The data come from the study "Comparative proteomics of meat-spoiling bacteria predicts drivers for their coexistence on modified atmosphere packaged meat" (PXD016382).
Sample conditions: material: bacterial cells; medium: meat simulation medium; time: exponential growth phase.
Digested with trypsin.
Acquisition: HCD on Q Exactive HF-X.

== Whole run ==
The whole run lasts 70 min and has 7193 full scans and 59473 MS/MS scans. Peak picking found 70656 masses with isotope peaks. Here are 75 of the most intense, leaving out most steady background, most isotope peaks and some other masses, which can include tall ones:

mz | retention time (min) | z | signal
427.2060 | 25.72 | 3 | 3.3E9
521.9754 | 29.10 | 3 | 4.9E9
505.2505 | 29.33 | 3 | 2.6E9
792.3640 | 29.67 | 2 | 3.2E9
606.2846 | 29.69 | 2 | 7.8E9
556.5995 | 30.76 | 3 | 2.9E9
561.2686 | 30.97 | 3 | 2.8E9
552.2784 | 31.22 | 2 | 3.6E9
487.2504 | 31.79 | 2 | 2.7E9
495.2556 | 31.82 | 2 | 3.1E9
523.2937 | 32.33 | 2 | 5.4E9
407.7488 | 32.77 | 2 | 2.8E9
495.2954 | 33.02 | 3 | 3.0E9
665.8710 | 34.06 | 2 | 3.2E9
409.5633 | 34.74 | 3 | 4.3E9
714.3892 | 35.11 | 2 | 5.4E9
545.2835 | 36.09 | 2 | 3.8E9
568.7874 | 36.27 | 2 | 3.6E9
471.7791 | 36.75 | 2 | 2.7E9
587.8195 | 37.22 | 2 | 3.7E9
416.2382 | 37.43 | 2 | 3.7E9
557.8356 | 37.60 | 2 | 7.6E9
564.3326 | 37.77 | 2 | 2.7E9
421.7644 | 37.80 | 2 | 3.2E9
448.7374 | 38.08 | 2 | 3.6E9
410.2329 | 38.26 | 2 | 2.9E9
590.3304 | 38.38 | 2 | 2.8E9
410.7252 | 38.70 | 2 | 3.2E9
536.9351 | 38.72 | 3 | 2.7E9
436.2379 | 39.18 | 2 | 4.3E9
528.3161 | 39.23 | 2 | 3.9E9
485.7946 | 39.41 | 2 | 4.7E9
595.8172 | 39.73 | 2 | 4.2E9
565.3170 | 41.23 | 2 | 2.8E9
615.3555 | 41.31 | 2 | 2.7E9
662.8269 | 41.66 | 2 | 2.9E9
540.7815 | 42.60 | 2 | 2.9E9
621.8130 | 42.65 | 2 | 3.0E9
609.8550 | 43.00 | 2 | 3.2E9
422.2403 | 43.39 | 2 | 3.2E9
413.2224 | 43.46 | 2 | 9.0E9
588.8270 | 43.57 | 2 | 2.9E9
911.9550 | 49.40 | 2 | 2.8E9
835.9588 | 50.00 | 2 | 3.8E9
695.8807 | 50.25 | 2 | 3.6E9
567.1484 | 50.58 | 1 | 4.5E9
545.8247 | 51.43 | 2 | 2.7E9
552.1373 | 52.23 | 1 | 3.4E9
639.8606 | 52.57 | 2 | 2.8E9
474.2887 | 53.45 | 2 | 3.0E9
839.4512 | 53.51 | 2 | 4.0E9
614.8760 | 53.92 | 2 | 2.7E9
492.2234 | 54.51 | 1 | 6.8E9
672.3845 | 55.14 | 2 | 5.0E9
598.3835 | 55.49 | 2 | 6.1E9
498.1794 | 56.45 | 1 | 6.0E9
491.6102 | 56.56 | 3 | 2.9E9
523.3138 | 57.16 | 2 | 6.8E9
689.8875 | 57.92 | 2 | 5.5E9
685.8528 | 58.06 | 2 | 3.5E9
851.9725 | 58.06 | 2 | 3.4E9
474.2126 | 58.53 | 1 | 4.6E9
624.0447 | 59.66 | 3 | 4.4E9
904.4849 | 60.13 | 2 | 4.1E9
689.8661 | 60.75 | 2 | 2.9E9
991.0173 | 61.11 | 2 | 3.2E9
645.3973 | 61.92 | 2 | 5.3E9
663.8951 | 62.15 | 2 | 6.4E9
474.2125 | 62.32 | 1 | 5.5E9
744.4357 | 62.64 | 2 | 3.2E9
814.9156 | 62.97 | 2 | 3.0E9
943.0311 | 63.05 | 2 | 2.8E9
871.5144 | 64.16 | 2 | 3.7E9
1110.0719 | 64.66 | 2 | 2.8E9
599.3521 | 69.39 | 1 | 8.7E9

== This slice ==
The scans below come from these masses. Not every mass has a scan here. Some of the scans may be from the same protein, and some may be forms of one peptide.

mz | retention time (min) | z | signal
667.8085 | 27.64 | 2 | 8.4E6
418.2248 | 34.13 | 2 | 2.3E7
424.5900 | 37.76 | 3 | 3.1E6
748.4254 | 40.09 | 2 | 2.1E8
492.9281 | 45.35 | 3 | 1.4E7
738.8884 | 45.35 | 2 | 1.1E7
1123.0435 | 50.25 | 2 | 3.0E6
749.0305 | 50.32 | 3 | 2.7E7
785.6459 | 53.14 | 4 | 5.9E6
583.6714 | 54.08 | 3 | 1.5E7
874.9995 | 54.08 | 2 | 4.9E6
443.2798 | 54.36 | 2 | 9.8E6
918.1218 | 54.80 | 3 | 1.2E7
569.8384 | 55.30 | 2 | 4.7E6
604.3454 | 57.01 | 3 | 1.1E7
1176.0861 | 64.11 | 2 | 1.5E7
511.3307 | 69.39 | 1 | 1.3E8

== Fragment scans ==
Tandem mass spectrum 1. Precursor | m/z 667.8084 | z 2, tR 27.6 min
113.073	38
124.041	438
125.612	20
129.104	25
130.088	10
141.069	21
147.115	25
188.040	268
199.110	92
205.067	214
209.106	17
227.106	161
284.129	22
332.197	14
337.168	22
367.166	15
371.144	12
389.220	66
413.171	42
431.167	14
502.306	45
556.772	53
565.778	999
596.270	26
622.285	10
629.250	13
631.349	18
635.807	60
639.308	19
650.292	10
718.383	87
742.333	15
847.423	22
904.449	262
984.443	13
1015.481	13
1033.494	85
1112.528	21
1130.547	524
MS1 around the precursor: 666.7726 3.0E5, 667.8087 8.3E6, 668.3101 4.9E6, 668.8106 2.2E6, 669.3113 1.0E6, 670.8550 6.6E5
Best hit: GM(ox)PEGESELGGQK 0.99
Protein: N-acetylglucosamine-6-phosphate deacetylase (nagA, A0A2R7ZXS8)
Labelled peaks: y11++ = 565.778 | y11 = 1130.547 | y9 = 904.449 | b2 = 205.067 | int(PE) = 227.106 | int(PE-CO) = 199.110 | y7 = 718.383 | y10 = 1033.494 | y4 = 389.220 | parent-CH4SO++ = 635.807 | y11-H2O++ = 556.772 | y5 = 502.306 | int(PEGE) = 413.171 | y1 = 147.115 | y1-H2O = 129.104 | int(PEG) = 284.129 | y8 = 847.423 | y11-H2O = 1112.528 | b2-CH4SO = 141.069 | y6 = 631.349 | b4-CH4SO = 367.166 | y3 = 332.197 | b4 = 431.167 | y10-H2O = 1015.481 | int(PEGESE) = 629.250 | y1-NH3 = 130.088

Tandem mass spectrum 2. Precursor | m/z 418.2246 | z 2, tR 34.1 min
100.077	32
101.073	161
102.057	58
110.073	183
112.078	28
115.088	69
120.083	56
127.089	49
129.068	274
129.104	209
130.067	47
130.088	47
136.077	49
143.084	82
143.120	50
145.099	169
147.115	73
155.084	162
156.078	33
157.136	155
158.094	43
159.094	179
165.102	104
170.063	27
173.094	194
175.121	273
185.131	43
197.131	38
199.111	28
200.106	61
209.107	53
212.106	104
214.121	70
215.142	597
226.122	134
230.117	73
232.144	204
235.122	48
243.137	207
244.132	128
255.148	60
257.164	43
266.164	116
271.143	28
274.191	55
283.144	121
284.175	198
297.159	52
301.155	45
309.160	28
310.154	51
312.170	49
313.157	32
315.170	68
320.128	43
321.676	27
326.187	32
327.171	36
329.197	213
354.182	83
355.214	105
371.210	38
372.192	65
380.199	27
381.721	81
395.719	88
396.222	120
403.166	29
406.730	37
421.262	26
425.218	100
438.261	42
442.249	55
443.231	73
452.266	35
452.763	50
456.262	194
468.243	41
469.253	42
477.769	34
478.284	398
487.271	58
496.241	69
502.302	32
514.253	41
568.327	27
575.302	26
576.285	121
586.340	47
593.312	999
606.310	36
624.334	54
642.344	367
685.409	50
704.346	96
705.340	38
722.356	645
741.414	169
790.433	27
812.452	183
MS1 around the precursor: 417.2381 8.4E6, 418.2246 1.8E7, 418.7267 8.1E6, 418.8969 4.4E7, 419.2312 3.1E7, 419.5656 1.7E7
Best hit: IEDGFVR 0.99
Protein: N-acetylglucosamine-6-phosphate deacetylase (nagA, A0A2R7ZXS8) (or a close relative)
Labelled peaks: y5 = 593.312 | y6 = 722.356 | a2 = 215.142 | y4 = 478.284 | y1 = 175.121 | b2 = 243.137 | y5-NH3 = 576.285 | y6-H2O = 704.346 | immonium E = 102.057 | immonium F = 120.083 | y2 = 274.191 | y5++ = 297.159 | y2-NH3 = 257.164 | y1-NH3 = 158.094 | int(DGF) = 320.128 | y3 = 421.262 | y5-H2O = 575.302
Probable co-eluting peptide: AGATAAAVWTAHK, charge 3, m/z 418.90; its peaks: b2 = 129.068 | y1 = 147.115 | b3 = 200.106 | y2 = 284.175 | b4 = 301.155 | y3 = 355.214 | b5 = 372.192 | b6 = 443.231 | y4 = 456.262 | y5 = 642.344 | y6 = 741.414 | y7 = 812.452

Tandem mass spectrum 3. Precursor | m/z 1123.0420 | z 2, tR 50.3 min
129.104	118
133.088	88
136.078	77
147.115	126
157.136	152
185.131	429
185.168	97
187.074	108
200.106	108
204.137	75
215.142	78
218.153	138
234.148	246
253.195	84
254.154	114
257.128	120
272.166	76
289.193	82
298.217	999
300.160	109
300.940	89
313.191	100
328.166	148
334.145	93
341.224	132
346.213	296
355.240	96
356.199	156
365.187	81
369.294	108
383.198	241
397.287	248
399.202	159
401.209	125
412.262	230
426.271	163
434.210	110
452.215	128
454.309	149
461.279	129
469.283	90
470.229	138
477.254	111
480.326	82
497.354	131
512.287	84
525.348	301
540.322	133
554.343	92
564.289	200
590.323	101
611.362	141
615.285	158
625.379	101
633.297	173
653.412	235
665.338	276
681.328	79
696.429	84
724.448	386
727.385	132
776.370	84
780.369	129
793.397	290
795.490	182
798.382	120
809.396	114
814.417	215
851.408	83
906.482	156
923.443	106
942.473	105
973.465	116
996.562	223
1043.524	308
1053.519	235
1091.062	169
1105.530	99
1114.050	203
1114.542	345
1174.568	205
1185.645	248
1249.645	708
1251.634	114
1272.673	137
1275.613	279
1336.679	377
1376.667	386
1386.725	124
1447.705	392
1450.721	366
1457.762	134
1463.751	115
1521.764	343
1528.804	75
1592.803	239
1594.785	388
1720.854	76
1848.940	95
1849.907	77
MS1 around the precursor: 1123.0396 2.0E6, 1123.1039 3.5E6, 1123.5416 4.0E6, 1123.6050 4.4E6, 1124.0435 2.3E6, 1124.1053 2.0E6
Best hit: EGITSYFATTMTQSHENISK 0.99
Protein: N-acetylglucosamine-6-phosphate deacetylase (nagA, A0A2R7ZXS8)
Labelled peaks: y13 = 1447.705 | y14 = 1594.785 | y12 = 1376.667 | y9 = 1043.524 | y11 = 1275.613 | y2 = 234.148 | b4-H2O = 383.198 | y7 = 814.417 | y10 = 1174.568 | b6-H2O = 633.297 | b5-H2O = 470.229 | y6 = 727.385 | y4 = 461.279 | b7-H2O = 780.369 | y1 = 147.115 | b4 = 401.209 | b7 = 798.382 | y1-H2O = 129.104 | y17++ = 973.465 | b3 = 300.160 | b2 = 187.074 | y8 = 942.473 | y5 = 590.323 | int(TTM) = 334.145 | b8-H2O = 851.408 | immonium Y = 136.078 | a3 = 272.166
Probable co-eluting peptide: AILVGAQAANSPVM(ox)IQTSMGAAK, charge 2, m/z 1123.10; its peaks: b2 = 185.131 | y2 = 218.153 | y3 = 289.193 | b3 = 298.217 | y4 = 346.213 | b4 = 397.287 | b5 = 454.309 | y5 = 477.254 | b6 = 525.348 | y6 = 564.289 | b7 = 653.412 | y7 = 665.338 | b8 = 724.448 | y8 = 793.397 | b9 = 795.490 | y9 = 906.482 | b11 = 996.562 | y10 = 1053.519 | y12 = 1249.645 | y13 = 1336.679 | y14 = 1450.721 | y15 = 1521.764 | y16 = 1592.803 | y17 = 1720.854

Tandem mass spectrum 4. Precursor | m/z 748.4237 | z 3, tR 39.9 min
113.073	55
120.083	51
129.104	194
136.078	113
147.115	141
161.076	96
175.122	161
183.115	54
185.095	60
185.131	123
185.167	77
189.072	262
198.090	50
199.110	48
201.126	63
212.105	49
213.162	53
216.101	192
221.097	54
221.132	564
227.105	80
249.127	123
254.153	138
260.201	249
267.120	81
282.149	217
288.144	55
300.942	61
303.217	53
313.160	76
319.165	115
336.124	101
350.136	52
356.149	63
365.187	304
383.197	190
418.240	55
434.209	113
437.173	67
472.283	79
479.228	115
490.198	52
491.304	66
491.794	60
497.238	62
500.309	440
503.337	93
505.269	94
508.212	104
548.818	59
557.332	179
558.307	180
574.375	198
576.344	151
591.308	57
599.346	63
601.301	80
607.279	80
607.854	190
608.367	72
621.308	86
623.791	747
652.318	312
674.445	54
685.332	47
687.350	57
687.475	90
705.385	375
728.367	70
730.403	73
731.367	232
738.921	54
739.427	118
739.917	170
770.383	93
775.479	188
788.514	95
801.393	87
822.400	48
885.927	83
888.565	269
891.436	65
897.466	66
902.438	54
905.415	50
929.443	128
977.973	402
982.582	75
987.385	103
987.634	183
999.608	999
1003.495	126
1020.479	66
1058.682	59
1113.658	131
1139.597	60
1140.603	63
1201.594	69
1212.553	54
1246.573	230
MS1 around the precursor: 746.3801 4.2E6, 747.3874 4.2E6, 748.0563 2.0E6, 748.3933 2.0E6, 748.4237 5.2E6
Best hit: no peptide assigned

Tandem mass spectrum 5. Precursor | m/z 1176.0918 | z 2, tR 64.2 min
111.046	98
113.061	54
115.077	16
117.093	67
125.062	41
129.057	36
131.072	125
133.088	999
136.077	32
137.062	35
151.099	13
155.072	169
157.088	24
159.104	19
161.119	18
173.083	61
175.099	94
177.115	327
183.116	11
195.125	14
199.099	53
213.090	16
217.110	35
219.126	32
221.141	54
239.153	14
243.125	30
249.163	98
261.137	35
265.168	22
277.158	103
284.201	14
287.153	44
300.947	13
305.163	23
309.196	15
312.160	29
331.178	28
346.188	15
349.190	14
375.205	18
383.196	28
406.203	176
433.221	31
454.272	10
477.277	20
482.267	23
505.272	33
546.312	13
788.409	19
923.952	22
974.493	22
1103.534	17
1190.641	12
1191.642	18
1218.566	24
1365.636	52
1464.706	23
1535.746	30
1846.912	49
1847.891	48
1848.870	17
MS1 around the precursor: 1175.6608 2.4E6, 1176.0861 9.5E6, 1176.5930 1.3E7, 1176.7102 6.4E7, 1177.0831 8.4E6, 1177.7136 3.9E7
Best hit: YIEVPDVAVFDEWNQLSGNR 0.90
Protein: N-acetylglucosamine-6-phosphate deacetylase (nagA, A0A2R7ZXS8)
Labelled peaks: b3 = 406.203 | b2 = 277.158 | a2 = 249.163 | y11 = 1365.636 | y16 = 1846.912 | b4 = 505.272 | immonium Y = 136.077 | y4 = 433.221 | y13 = 1535.746 | y10 = 1218.566 | y12 = 1464.706 | y8 = 974.493 | y16++ = 923.952 | a4 = 477.277 | y7 = 788.409 | y9 = 1103.534 | y3 = 346.188 | y5 = 546.312

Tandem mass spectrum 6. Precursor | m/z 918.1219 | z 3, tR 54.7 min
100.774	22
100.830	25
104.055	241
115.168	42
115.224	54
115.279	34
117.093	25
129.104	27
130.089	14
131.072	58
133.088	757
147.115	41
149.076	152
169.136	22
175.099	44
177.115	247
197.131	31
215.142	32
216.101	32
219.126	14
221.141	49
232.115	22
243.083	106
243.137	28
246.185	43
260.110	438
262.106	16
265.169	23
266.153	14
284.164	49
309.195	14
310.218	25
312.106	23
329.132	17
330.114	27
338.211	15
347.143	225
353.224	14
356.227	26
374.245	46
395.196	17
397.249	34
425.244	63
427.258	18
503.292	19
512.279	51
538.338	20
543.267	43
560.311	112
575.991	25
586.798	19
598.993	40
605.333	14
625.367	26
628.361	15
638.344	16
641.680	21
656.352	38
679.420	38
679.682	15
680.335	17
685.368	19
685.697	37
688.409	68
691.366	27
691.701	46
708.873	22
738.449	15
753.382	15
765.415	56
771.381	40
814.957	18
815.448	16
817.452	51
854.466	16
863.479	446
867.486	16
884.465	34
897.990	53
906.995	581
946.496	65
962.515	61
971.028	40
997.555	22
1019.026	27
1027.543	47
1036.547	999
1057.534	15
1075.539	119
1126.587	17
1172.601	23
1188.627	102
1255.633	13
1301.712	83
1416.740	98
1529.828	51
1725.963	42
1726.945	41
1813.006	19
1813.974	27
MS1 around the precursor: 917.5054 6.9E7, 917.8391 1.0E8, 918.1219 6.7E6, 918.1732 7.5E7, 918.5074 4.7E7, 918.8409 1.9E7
Best hit: EILAVGEMKDFTDEPNDEIIDATGK via the M+2 peak 0.45
Protein: N-acetylglucosamine-6-phosphate deacetylase (nagA, A0A2R7ZXS8), if the peptide is right
Labelled peaks: immonium M = 104.055 | y10 = 1075.539 | y1 = 147.115 | a2 = 215.142 | b2 = 243.137 | y1-H2O = 129.104 | b3 = 356.227 | y11 = 1172.601 | y11++ = 586.798 | b4 = 427.258 | y10-H2O = 1057.534 | b3-H2O = 338.211 | y1-NH3 = 130.089

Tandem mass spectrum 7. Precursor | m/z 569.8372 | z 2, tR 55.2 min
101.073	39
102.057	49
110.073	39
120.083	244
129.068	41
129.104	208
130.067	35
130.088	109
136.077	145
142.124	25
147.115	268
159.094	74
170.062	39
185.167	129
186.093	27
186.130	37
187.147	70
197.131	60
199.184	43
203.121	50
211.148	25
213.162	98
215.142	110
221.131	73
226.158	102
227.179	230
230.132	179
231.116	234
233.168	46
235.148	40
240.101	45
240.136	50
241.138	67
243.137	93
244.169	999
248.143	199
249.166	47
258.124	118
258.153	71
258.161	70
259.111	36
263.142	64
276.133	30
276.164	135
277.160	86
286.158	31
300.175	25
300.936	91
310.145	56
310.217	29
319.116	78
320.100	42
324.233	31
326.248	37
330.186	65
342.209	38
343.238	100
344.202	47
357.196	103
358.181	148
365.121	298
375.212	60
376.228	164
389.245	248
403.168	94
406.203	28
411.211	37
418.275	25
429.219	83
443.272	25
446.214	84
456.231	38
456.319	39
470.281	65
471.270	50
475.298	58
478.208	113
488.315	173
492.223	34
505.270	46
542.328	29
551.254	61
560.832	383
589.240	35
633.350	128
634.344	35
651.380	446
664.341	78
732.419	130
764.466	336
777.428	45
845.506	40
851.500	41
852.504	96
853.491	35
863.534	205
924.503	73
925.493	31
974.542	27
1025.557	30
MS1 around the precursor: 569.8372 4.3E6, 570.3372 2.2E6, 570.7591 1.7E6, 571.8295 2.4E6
Best hit: QFVIYVLEK 0.99
Protein: Ribonuclease P protein component (rnpA, A0A2R8A454)
Labelled peaks: y5 = 651.380 | parent-H2O++ = 560.832 | y6 = 764.466 | y1 = 147.115 | y3 = 389.245 | immonium F = 120.083 | y1-H2O = 129.104 | y7 = 863.534 | a2 = 248.143 | y4 = 488.315 | int(VIY) = 376.228 | b3-NH3 = 358.181 | immonium Y = 136.077 | b6-H2O = 732.419 | b5-H2O = 633.350 | b2-H2O = 258.124 | y1-NH3 = 130.088 | b3-H2O = 357.196 | b4-H2O = 470.281 | b3 = 375.212 | b4-NH3 = 471.270 | immonium E = 102.057 | int(YVLE) = 505.270 | b7-H2O = 845.506 | a1 = 101.073 | int(VLE) = 342.209 | b2-NH3 = 259.111 | b8-H2O = 974.542
Probable co-eluting peptide: ITFILGMTDK, charge 2, m/z 569.82; its peaks: b2 = 215.142 | b4 = 475.298 | y5 = 551.254 | y6 = 664.341 | y7 = 777.428 | y8 = 924.503

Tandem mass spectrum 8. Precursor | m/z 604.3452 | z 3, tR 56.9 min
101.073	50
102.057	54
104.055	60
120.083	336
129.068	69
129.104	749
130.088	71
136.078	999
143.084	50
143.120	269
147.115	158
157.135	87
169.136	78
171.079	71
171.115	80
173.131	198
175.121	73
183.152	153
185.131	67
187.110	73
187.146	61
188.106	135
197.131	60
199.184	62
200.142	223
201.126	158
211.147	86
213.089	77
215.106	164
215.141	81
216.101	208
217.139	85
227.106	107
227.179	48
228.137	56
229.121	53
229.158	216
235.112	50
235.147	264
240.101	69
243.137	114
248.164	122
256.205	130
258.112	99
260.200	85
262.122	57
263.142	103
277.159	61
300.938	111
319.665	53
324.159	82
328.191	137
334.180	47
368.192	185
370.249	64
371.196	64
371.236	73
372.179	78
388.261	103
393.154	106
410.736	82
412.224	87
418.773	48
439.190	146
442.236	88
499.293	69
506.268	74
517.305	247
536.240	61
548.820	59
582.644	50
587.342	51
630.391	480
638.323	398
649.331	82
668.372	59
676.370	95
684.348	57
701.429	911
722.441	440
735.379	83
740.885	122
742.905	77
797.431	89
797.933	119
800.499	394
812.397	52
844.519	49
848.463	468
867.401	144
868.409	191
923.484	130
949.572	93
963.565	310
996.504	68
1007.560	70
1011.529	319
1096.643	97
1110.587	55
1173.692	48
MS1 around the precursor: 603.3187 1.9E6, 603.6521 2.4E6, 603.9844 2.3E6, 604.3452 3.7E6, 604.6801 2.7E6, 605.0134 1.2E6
Best hit: AKPDPEPIYVALEQLK 0.99
Protein: Pyrophosphatase PpaX (CKN69_00450, A0A2R7ZYN5)
Labelled peaks: immonium Y = 136.078 | y6 = 701.429 | y1-H2O = 129.104 | y5 = 630.391 | b8 = 848.463 | b6 = 638.323 | y7 = 800.499 | b9 = 1011.529 | y8 = 963.565 | int(VA-CO) = 143.120 | int(YV-CO) = 235.147 | y4 = 517.305 | b2 = 200.142 | b7++ = 368.192 | y1 = 147.115 | int(PI-CO) = 183.152 | int(PDPE) = 439.190 | y14-NH3++ = 797.933 | int(LE) = 243.137 | int(PE) = 227.106 | int(YV) = 263.142 | y3 = 388.261 | int(EQ) = 258.112 | int(ALEQ) = 442.236 | b4 = 412.224 | int(AL-CO) = 157.135 | int(PI) = 211.147 | y2 = 260.200 | b7 = 735.379 | int(PEP) = 324.159 | int(PDPEPI) = 649.331 | int(LE-CO) = 215.141 | int(VA) = 171.115 | int(PD) = 213.089 | b9++ = 506.268 | y3-NH3 = 371.236 | y1-NH3 = 130.088 | int(EQ-H2O) = 240.101 | y4-H2O = 499.293 | int(AL) = 185.131 | y3-H2O = 370.249 | int(LEQ) = 371.196 | int(PDPEP) = 536.240 | int(IY) = 277.159 | immonium E = 102.057 | b6++ = 319.665 | immonium Q = 101.073 | int(YVA) = 334.180

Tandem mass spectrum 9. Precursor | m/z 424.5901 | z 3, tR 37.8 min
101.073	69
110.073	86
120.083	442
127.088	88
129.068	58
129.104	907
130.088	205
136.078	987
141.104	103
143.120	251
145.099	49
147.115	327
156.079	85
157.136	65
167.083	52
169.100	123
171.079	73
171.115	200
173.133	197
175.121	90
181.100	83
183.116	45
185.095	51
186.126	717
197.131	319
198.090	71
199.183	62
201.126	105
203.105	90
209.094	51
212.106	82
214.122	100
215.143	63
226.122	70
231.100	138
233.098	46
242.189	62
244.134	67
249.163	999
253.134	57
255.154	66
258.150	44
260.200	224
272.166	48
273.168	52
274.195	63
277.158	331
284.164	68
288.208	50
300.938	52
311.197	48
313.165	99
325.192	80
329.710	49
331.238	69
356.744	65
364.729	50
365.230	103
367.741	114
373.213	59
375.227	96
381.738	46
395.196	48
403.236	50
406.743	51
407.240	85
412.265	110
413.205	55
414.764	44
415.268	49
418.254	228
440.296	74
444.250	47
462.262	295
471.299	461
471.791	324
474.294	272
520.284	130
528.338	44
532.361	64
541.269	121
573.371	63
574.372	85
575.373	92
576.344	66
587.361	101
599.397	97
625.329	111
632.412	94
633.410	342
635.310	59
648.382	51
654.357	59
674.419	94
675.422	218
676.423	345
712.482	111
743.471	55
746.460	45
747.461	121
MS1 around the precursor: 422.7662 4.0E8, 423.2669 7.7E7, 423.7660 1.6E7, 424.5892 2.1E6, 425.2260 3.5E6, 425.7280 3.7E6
Best hit: QSITELKPNLK via the M+1 peak 0.99
Protein: Ribonuclease P protein component (rnpA, A0A2R8A454)
Labelled peaks: y1-H2O = 129.104 | y4 = 471.299 | y1 = 147.115 | y8++ = 471.791 | parent-H2O+++ = 418.254 | y2 = 260.200 | y1-NH3 = 130.088 | b5-H2O = 541.269 | y6 = 712.482 | y7-H2O++ = 412.265 | y5 = 599.397 | b2-H2O = 198.090 | a1 = 101.073 | y6++ = 356.744 | y2-H2O = 242.189 | b6-H2O = 654.357 | b4-NH3 = 413.205 | y9++ = 528.338

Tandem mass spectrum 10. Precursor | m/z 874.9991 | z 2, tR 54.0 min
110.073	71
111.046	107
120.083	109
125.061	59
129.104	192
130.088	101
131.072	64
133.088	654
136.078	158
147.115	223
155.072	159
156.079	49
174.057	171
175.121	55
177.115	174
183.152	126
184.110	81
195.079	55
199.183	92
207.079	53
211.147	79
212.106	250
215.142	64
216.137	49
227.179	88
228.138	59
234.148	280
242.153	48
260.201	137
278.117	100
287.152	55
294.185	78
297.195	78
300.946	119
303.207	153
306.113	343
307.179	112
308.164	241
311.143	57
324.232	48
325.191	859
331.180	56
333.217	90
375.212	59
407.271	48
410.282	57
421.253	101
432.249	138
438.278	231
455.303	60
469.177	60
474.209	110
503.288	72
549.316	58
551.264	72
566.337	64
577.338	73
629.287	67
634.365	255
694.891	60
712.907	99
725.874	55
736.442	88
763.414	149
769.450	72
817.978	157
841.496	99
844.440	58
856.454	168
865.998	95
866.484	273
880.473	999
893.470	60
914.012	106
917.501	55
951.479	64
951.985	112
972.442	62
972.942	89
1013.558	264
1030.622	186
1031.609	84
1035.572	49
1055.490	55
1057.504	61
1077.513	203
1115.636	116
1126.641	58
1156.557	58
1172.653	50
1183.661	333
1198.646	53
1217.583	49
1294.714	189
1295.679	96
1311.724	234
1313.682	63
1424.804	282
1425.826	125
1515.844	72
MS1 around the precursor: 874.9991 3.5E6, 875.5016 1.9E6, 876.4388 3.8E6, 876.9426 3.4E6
Best hit: NPIIQGIHLEGPFVSK 0.99
Protein: N-acetylglucosamine-6-phosphate deacetylase (nagA, A0A2R7ZXS8)
Labelled peaks: b3 = 325.191 | y11 = 1183.661 | y13 = 1424.804 | y2 = 234.148 | parent-NH3++ = 866.484 | y9 = 1013.558 | y6 = 634.365 | b2 = 212.106 | b3-NH3 = 308.164 | y12 = 1311.724 | b4 = 438.278 | y1 = 147.115 | y1-H2O = 129.104 | y15++ = 817.978 | y7 = 763.414 | int(PI-CO) = 183.152 | b10 = 1115.636 | b3-H2O = 307.179 | immonium F = 120.083 | y1-NH3 = 130.088 | b4-NH3 = 421.253 | y13++ = 712.907 | parent-H2O++ = 865.998 | int(II-CO) = 199.183 | y3 = 333.217 | int(II) = 227.179 | b7 = 736.442 | a2 = 184.110 | int(PI) = 211.147 | a3 = 297.195 | y5 = 577.338 | b14 = 1515.844 | y14++ = 769.450 | immonium H = 110.073 | b5 = 566.337 | b10-H2O++ = 549.316 | y10 = 1126.641 | a4 = 410.282 | b2-NH3 = 195.079 | b11 = 1172.653 | y2-H2O = 216.137 | int(PII) = 324.232 | int(IQ) = 242.153

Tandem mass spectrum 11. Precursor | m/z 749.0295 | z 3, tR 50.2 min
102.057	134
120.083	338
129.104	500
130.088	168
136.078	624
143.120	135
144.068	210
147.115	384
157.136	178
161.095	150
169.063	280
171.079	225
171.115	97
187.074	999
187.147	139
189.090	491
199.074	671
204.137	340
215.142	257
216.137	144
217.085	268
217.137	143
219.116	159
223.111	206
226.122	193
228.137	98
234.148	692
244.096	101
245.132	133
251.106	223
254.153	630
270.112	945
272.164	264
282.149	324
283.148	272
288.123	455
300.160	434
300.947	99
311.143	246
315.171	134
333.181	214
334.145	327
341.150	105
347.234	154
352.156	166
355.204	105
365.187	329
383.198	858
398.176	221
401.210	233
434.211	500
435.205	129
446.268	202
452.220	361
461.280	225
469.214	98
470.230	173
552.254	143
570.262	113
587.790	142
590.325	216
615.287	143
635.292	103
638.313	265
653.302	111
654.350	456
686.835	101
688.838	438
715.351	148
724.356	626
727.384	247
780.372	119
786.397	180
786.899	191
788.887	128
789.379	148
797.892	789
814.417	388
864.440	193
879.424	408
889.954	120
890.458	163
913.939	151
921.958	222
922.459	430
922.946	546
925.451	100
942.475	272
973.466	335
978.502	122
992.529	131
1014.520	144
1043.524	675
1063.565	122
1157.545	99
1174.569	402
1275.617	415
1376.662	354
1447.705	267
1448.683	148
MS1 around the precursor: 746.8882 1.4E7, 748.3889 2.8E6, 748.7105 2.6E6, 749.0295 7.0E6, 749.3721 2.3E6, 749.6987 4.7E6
The same neutral mass as scan 3, in a different charge state and at about the same time. Shared peaks include that scan's y7, y8, y9, y10, y11, y12, y13 and y17++.
Best hit: EGITSYFATTMTQSHENISK 0.99
Protein: N-acetylglucosamine-6-phosphate deacetylase (nagA, A0A2R7ZXS8)
Labelled peaks: b2 = 187.074 | b4-H2O = 383.198 | y14++ = 797.892 | y2 = 234.148 | y9 = 1043.524 | y13++ = 724.356 | immonium Y = 136.078 | y16++ = 922.946 | y1-H2O = 129.104 | int(TS) = 189.090 | y12++ = 688.838 | b3 = 300.160 | y11 = 1275.617 | y15++ = 879.424 | y10 = 1174.569 | y7 = 814.417 | y1 = 147.115 | y12 = 1376.662 | immonium F = 120.083 | y17++ = 973.466 | int(TSY-H2O) = 334.145 | b3-H2O = 282.149 | b2-H2O = 169.063 | y8 = 942.475 | int(YF-CO) = 283.148 | y13 = 1447.705 | y11++ = 638.313 | a3 = 272.164 | int(IT) = 215.142 | y6 = 727.384 | int(YF) = 311.143 | b4 = 401.210 | int(TS-H2O) = 171.079 | y4 = 461.280 | int(SY) = 251.106 | int(SYF) = 398.176 | y5 = 590.325 | int(SY-CO) = 223.111 | b5-H2O = 470.230 | y1-NH3 = 130.088 | int(TSY) = 352.156 | int(FA) = 219.116 | y3 = 347.234 | y16-H2O++ = 913.939 | int(TS-CO) = 161.095 | y14-NH3++ = 789.379 | y13-H2O++ = 715.351 | y2-H2O = 216.137 | y10++ = 587.790 | int(IT-CO) = 187.147 | int(GI-CO) = 143.120 | int(NIS) = 315.171 | a1 = 102.057 | y14-H2O++ = 788.887 | b7-H2O = 780.372 | int(EN) = 244.096 | y8-NH3 = 925.451 | y10-NH3 = 1157.545 | int(NI) = 228.137 | int(SYFA) = 469.214 | int(GI) = 171.115

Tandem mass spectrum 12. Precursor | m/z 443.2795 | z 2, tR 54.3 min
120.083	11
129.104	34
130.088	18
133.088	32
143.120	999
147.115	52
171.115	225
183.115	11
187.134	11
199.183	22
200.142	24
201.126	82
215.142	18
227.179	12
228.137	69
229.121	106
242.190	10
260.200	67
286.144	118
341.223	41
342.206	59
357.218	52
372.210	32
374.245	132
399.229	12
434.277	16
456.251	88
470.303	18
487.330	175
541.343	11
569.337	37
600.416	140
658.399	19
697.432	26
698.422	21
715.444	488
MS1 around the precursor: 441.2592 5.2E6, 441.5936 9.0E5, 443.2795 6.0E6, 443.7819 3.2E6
Best hit: GLDLLNLK 0.99
Protein: Pyrophosphatase PpaX (CKN69_00450, A0A2R7ZYN5)
Labelled peaks: a2 = 143.120 | y6 = 715.444 | b2 = 171.115 | y4 = 487.330 | y5 = 600.416 | y3 = 374.245 | b3 = 286.144 | int(LD) = 229.121 | int(DLLN) = 456.251 | int(LD-CO) = 201.126 | int(LN) = 228.137 | y2 = 260.200 | int(LDL) = 342.206 | y1 = 147.115 | y3-NH3 = 357.218 | int(LLN) = 341.223 | y1-H2O = 129.104 | y6-H2O = 697.432 | int(LN-CO) = 200.142 | int(LL-CO) = 199.183 | y6-NH3 = 698.422 | y1-NH3 = 130.088 | y4-NH3 = 470.303 | parent-H2O++ = 434.277 | int(LL) = 227.179 | b4 = 399.229 | y2-H2O = 242.190

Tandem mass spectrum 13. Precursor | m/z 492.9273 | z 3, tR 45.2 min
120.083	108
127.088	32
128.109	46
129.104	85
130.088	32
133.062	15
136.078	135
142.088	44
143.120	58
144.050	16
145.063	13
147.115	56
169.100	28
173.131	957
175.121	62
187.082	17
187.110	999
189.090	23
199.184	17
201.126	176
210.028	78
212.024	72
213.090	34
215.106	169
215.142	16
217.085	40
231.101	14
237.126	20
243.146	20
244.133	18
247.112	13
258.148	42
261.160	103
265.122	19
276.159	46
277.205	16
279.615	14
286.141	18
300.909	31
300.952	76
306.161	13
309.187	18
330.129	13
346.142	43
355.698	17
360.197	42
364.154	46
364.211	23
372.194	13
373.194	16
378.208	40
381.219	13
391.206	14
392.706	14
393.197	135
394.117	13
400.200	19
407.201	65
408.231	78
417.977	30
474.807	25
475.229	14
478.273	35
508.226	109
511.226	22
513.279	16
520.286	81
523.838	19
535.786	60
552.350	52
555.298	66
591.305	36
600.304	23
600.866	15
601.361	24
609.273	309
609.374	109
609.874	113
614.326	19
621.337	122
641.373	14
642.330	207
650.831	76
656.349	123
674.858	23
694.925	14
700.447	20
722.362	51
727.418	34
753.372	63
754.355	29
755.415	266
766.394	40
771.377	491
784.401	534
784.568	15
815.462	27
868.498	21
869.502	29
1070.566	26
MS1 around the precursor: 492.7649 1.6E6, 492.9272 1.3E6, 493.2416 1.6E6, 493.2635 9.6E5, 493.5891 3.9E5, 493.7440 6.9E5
Best hit: GADRIELITDSMR 0.99
Protein: N-acetylglucosamine-6-phosphate deacetylase (nagA, A0A2R7ZXS8)
Labelled peaks: y5 = 609.273 | b7 = 755.415 | b6 = 642.330 | y3 = 393.197 | y4 = 508.226 | y1 = 175.121 | y6 = 722.362 | b7++ = 378.208 | a7 = 727.418 | y11++ = 674.858 | b8 = 868.498 | b4 = 400.200 | b5 = 513.279 | y2 = 306.161
Probable co-eluting peptide: SIYTLMEK, charge 2, m/z 492.76; its peaks: y1 = 147.115 | b2 = 201.126 | y2 = 276.159 | y3 = 407.201 | y4 = 520.286 | y5 = 621.337 | y6 = 784.401

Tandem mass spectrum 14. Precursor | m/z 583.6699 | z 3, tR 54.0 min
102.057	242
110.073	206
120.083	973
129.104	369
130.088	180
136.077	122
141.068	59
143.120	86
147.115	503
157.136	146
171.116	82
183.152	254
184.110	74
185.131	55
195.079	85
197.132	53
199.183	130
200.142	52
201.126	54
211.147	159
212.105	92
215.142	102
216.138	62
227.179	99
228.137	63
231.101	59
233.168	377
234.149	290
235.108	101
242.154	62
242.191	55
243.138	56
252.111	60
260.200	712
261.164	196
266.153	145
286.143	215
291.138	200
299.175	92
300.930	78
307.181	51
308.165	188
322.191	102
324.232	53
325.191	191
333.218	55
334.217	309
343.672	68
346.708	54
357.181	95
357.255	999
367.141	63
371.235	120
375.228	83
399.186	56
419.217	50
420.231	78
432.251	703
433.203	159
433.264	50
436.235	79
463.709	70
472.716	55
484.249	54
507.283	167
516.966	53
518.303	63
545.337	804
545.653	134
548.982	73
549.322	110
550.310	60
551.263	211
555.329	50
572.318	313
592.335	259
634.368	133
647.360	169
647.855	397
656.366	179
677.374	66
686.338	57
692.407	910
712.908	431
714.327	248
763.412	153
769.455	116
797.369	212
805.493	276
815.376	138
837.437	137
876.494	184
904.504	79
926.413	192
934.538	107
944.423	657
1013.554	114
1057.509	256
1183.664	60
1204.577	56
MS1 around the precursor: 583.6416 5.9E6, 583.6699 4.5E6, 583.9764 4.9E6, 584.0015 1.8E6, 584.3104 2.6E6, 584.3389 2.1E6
The same neutral mass as scan 10, in a different charge state and at about the same time. Shared peaks include that scan's y2, y3, y6, y7, y9, y11, y13++ and y14++.
Best hit: NPIIQGIHLEGPFVSK 0.99
Protein: N-acetylglucosamine-6-phosphate deacetylase (nagA, A0A2R7ZXS8)
Labelled peaks: immonium F = 120.083 | y1 = 147.115 | y13++ = 712.908 | y12-NH3++ = 647.855 | y1-H2O = 129.104 | y2 = 234.149 | y11++ = 592.335 | immonium E = 102.057 | immonium H = 110.073 | b3 = 325.191 | b3-NH3 = 308.165 | y8 = 876.494 | y1-NH3 = 130.088 | y12++ = 656.366 | y12-H2O++ = 647.360 | y9++ = 507.283 | y7 = 763.412 | y15+++ = 545.653 | y6 = 634.368 | y14++ = 769.455 | y9 = 1013.554 | b2 = 212.105 | b2-NH3 = 195.079 | a2 = 184.110 | y2-H2O = 216.138 | y11 = 1183.664 | y3 = 333.218 | int(PII) = 324.232 | b3-H2O = 307.181
Probable co-eluting peptide: ALNHDYTELFIGDIK, charge 3, m/z 583.64; its peaks: b2 = 185.131 | y2 = 260.200 | b3 = 299.175 | y3 = 375.228 | y4 = 432.251 | b4 = 436.235 | y5 = 545.337 | b5 = 551.263 | y6 = 692.407 | b6 = 714.327 | y7 = 805.493 | b7 = 815.376 | y8 = 934.538 | b8 = 944.423 | b9 = 1057.509 | b10 = 1204.577

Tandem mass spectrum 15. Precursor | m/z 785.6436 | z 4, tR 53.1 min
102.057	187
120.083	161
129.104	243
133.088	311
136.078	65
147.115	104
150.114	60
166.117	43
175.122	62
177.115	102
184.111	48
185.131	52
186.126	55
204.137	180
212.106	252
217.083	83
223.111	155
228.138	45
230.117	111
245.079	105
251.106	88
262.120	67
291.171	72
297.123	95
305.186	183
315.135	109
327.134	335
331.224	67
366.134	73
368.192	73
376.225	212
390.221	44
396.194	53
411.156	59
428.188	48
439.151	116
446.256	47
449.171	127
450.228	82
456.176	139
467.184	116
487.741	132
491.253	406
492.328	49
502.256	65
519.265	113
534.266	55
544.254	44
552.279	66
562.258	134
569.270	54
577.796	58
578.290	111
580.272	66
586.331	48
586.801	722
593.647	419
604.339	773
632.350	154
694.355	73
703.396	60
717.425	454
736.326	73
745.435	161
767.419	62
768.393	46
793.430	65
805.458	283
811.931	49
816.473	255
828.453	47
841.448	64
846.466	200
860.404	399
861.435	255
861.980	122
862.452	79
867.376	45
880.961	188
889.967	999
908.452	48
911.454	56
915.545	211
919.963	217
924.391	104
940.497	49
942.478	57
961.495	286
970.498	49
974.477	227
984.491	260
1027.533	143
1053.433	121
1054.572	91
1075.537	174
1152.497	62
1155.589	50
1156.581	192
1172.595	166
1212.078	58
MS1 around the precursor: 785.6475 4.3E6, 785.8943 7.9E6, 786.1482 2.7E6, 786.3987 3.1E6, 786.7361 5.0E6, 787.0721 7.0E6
Best hit: FNKEILAVGEMKDFTDEPNDEIIDATGK 0.99
Protein: N-acetylglucosamine-6-phosphate deacetylase (nagA, A0A2R7ZXS8)
Labelled peaks: y6 = 604.339 | y11++ = 586.801 | y7 = 717.425 | y5 = 491.253 | int(PND) = 327.134 | y9 = 961.495 | b17++ = 984.491 | b7 = 816.473 | int(PN) = 212.106 | y1-H2O = 129.104 | b16++ = 919.963 | y4 = 376.225 | b8 = 915.545 | y8 = 846.466 | immonium E = 102.057 | y3 = 305.186 | y2 = 204.137 | y10 = 1075.537 | y11 = 1172.595 | b6 = 745.435 | immonium F = 120.083 | b5 = 632.350 | int(DEPN) = 456.176 | b4 = 519.265 | int(ATG) = 230.117 | y11-NH3++ = 578.290 | int(DE) = 245.079 | y1 = 147.115 | int(TD) = 217.083 | b15++ = 862.452 | b2 = 262.120 | y11-H2O++ = 577.796 | b21++ = 1212.078 | b16-NH3++ = 911.454 | y2-H2O = 186.126 | int(LA) = 185.131 | b14++ = 811.931 | int(PN-CO) = 184.111 | y6-H2O = 586.331 | y8-H2O = 828.453 | int(AVG) = 228.138 | b3 = 390.221

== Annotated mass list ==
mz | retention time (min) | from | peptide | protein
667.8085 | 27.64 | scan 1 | GM(ox)PEGESELGGQK | nagA
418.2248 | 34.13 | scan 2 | IEDGFVR | nagA (or a close relative)
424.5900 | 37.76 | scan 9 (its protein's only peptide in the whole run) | QSITELKPNLK via the M+1 peak | rnpA (rests on one peptide)
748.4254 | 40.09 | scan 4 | not assigned | -
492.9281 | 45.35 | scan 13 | GADRIELITDSMR | nagA
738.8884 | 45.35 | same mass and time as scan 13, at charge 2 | GADRIELITDSMR | nagA
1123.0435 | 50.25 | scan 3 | EGITSYFATTMTQSHENISK | nagA
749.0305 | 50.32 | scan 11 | EGITSYFATTMTQSHENISK | nagA
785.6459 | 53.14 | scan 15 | FNKEILAVGEMKDFTDEPNDEIIDATGK | nagA
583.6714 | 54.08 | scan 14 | NPIIQGIHLEGPFVSK | nagA
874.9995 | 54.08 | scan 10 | NPIIQGIHLEGPFVSK | nagA
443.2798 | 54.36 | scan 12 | GLDLLNLK | Pyrophosphatase PpaX (A0A2R7ZYN5)
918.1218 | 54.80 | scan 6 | EILAVGEMKDFTDEPNDEIIDATGK via the M+2 peak (only a guess) | nagA, if the peptide is right
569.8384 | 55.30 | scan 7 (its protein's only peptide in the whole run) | QFVIYVLEK | rnpA (rests on one peptide)
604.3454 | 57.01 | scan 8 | AKPDPEPIYVALEQLK | Pyrophosphatase PpaX (A0A2R7ZYN5)
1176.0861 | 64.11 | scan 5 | YIEVPDVAVFDEWNQLSGNR | nagA
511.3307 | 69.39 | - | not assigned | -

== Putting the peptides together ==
- Scans 1, 2, 3, 5, 10, 11, 13, 14 and 15: 7 peptides of N-acetylglucosamine-6-phosphate deacetylase (nagA, A0A2R7ZXS8). These scans cover residues 18-52, 89-108, 120-135, 145-164, 262-274 and 277-289 of its 379 residues. 1 of the peptides could also come from a close relative. Scan 6 may belong here too.
- Scans 7 and 9: 2 peptides of Ribonuclease P protein component (rnpA, A0A2R8A454). These scans cover residues 27-35 and 66-76 of its 112 residues.
- Scans 8 and 12: 2 peptides of Pyrophosphatase PpaX (CKN69_00450, A0A2R7ZYN5). These scans cover residues 115-122 and 137-152 of its 220 residues.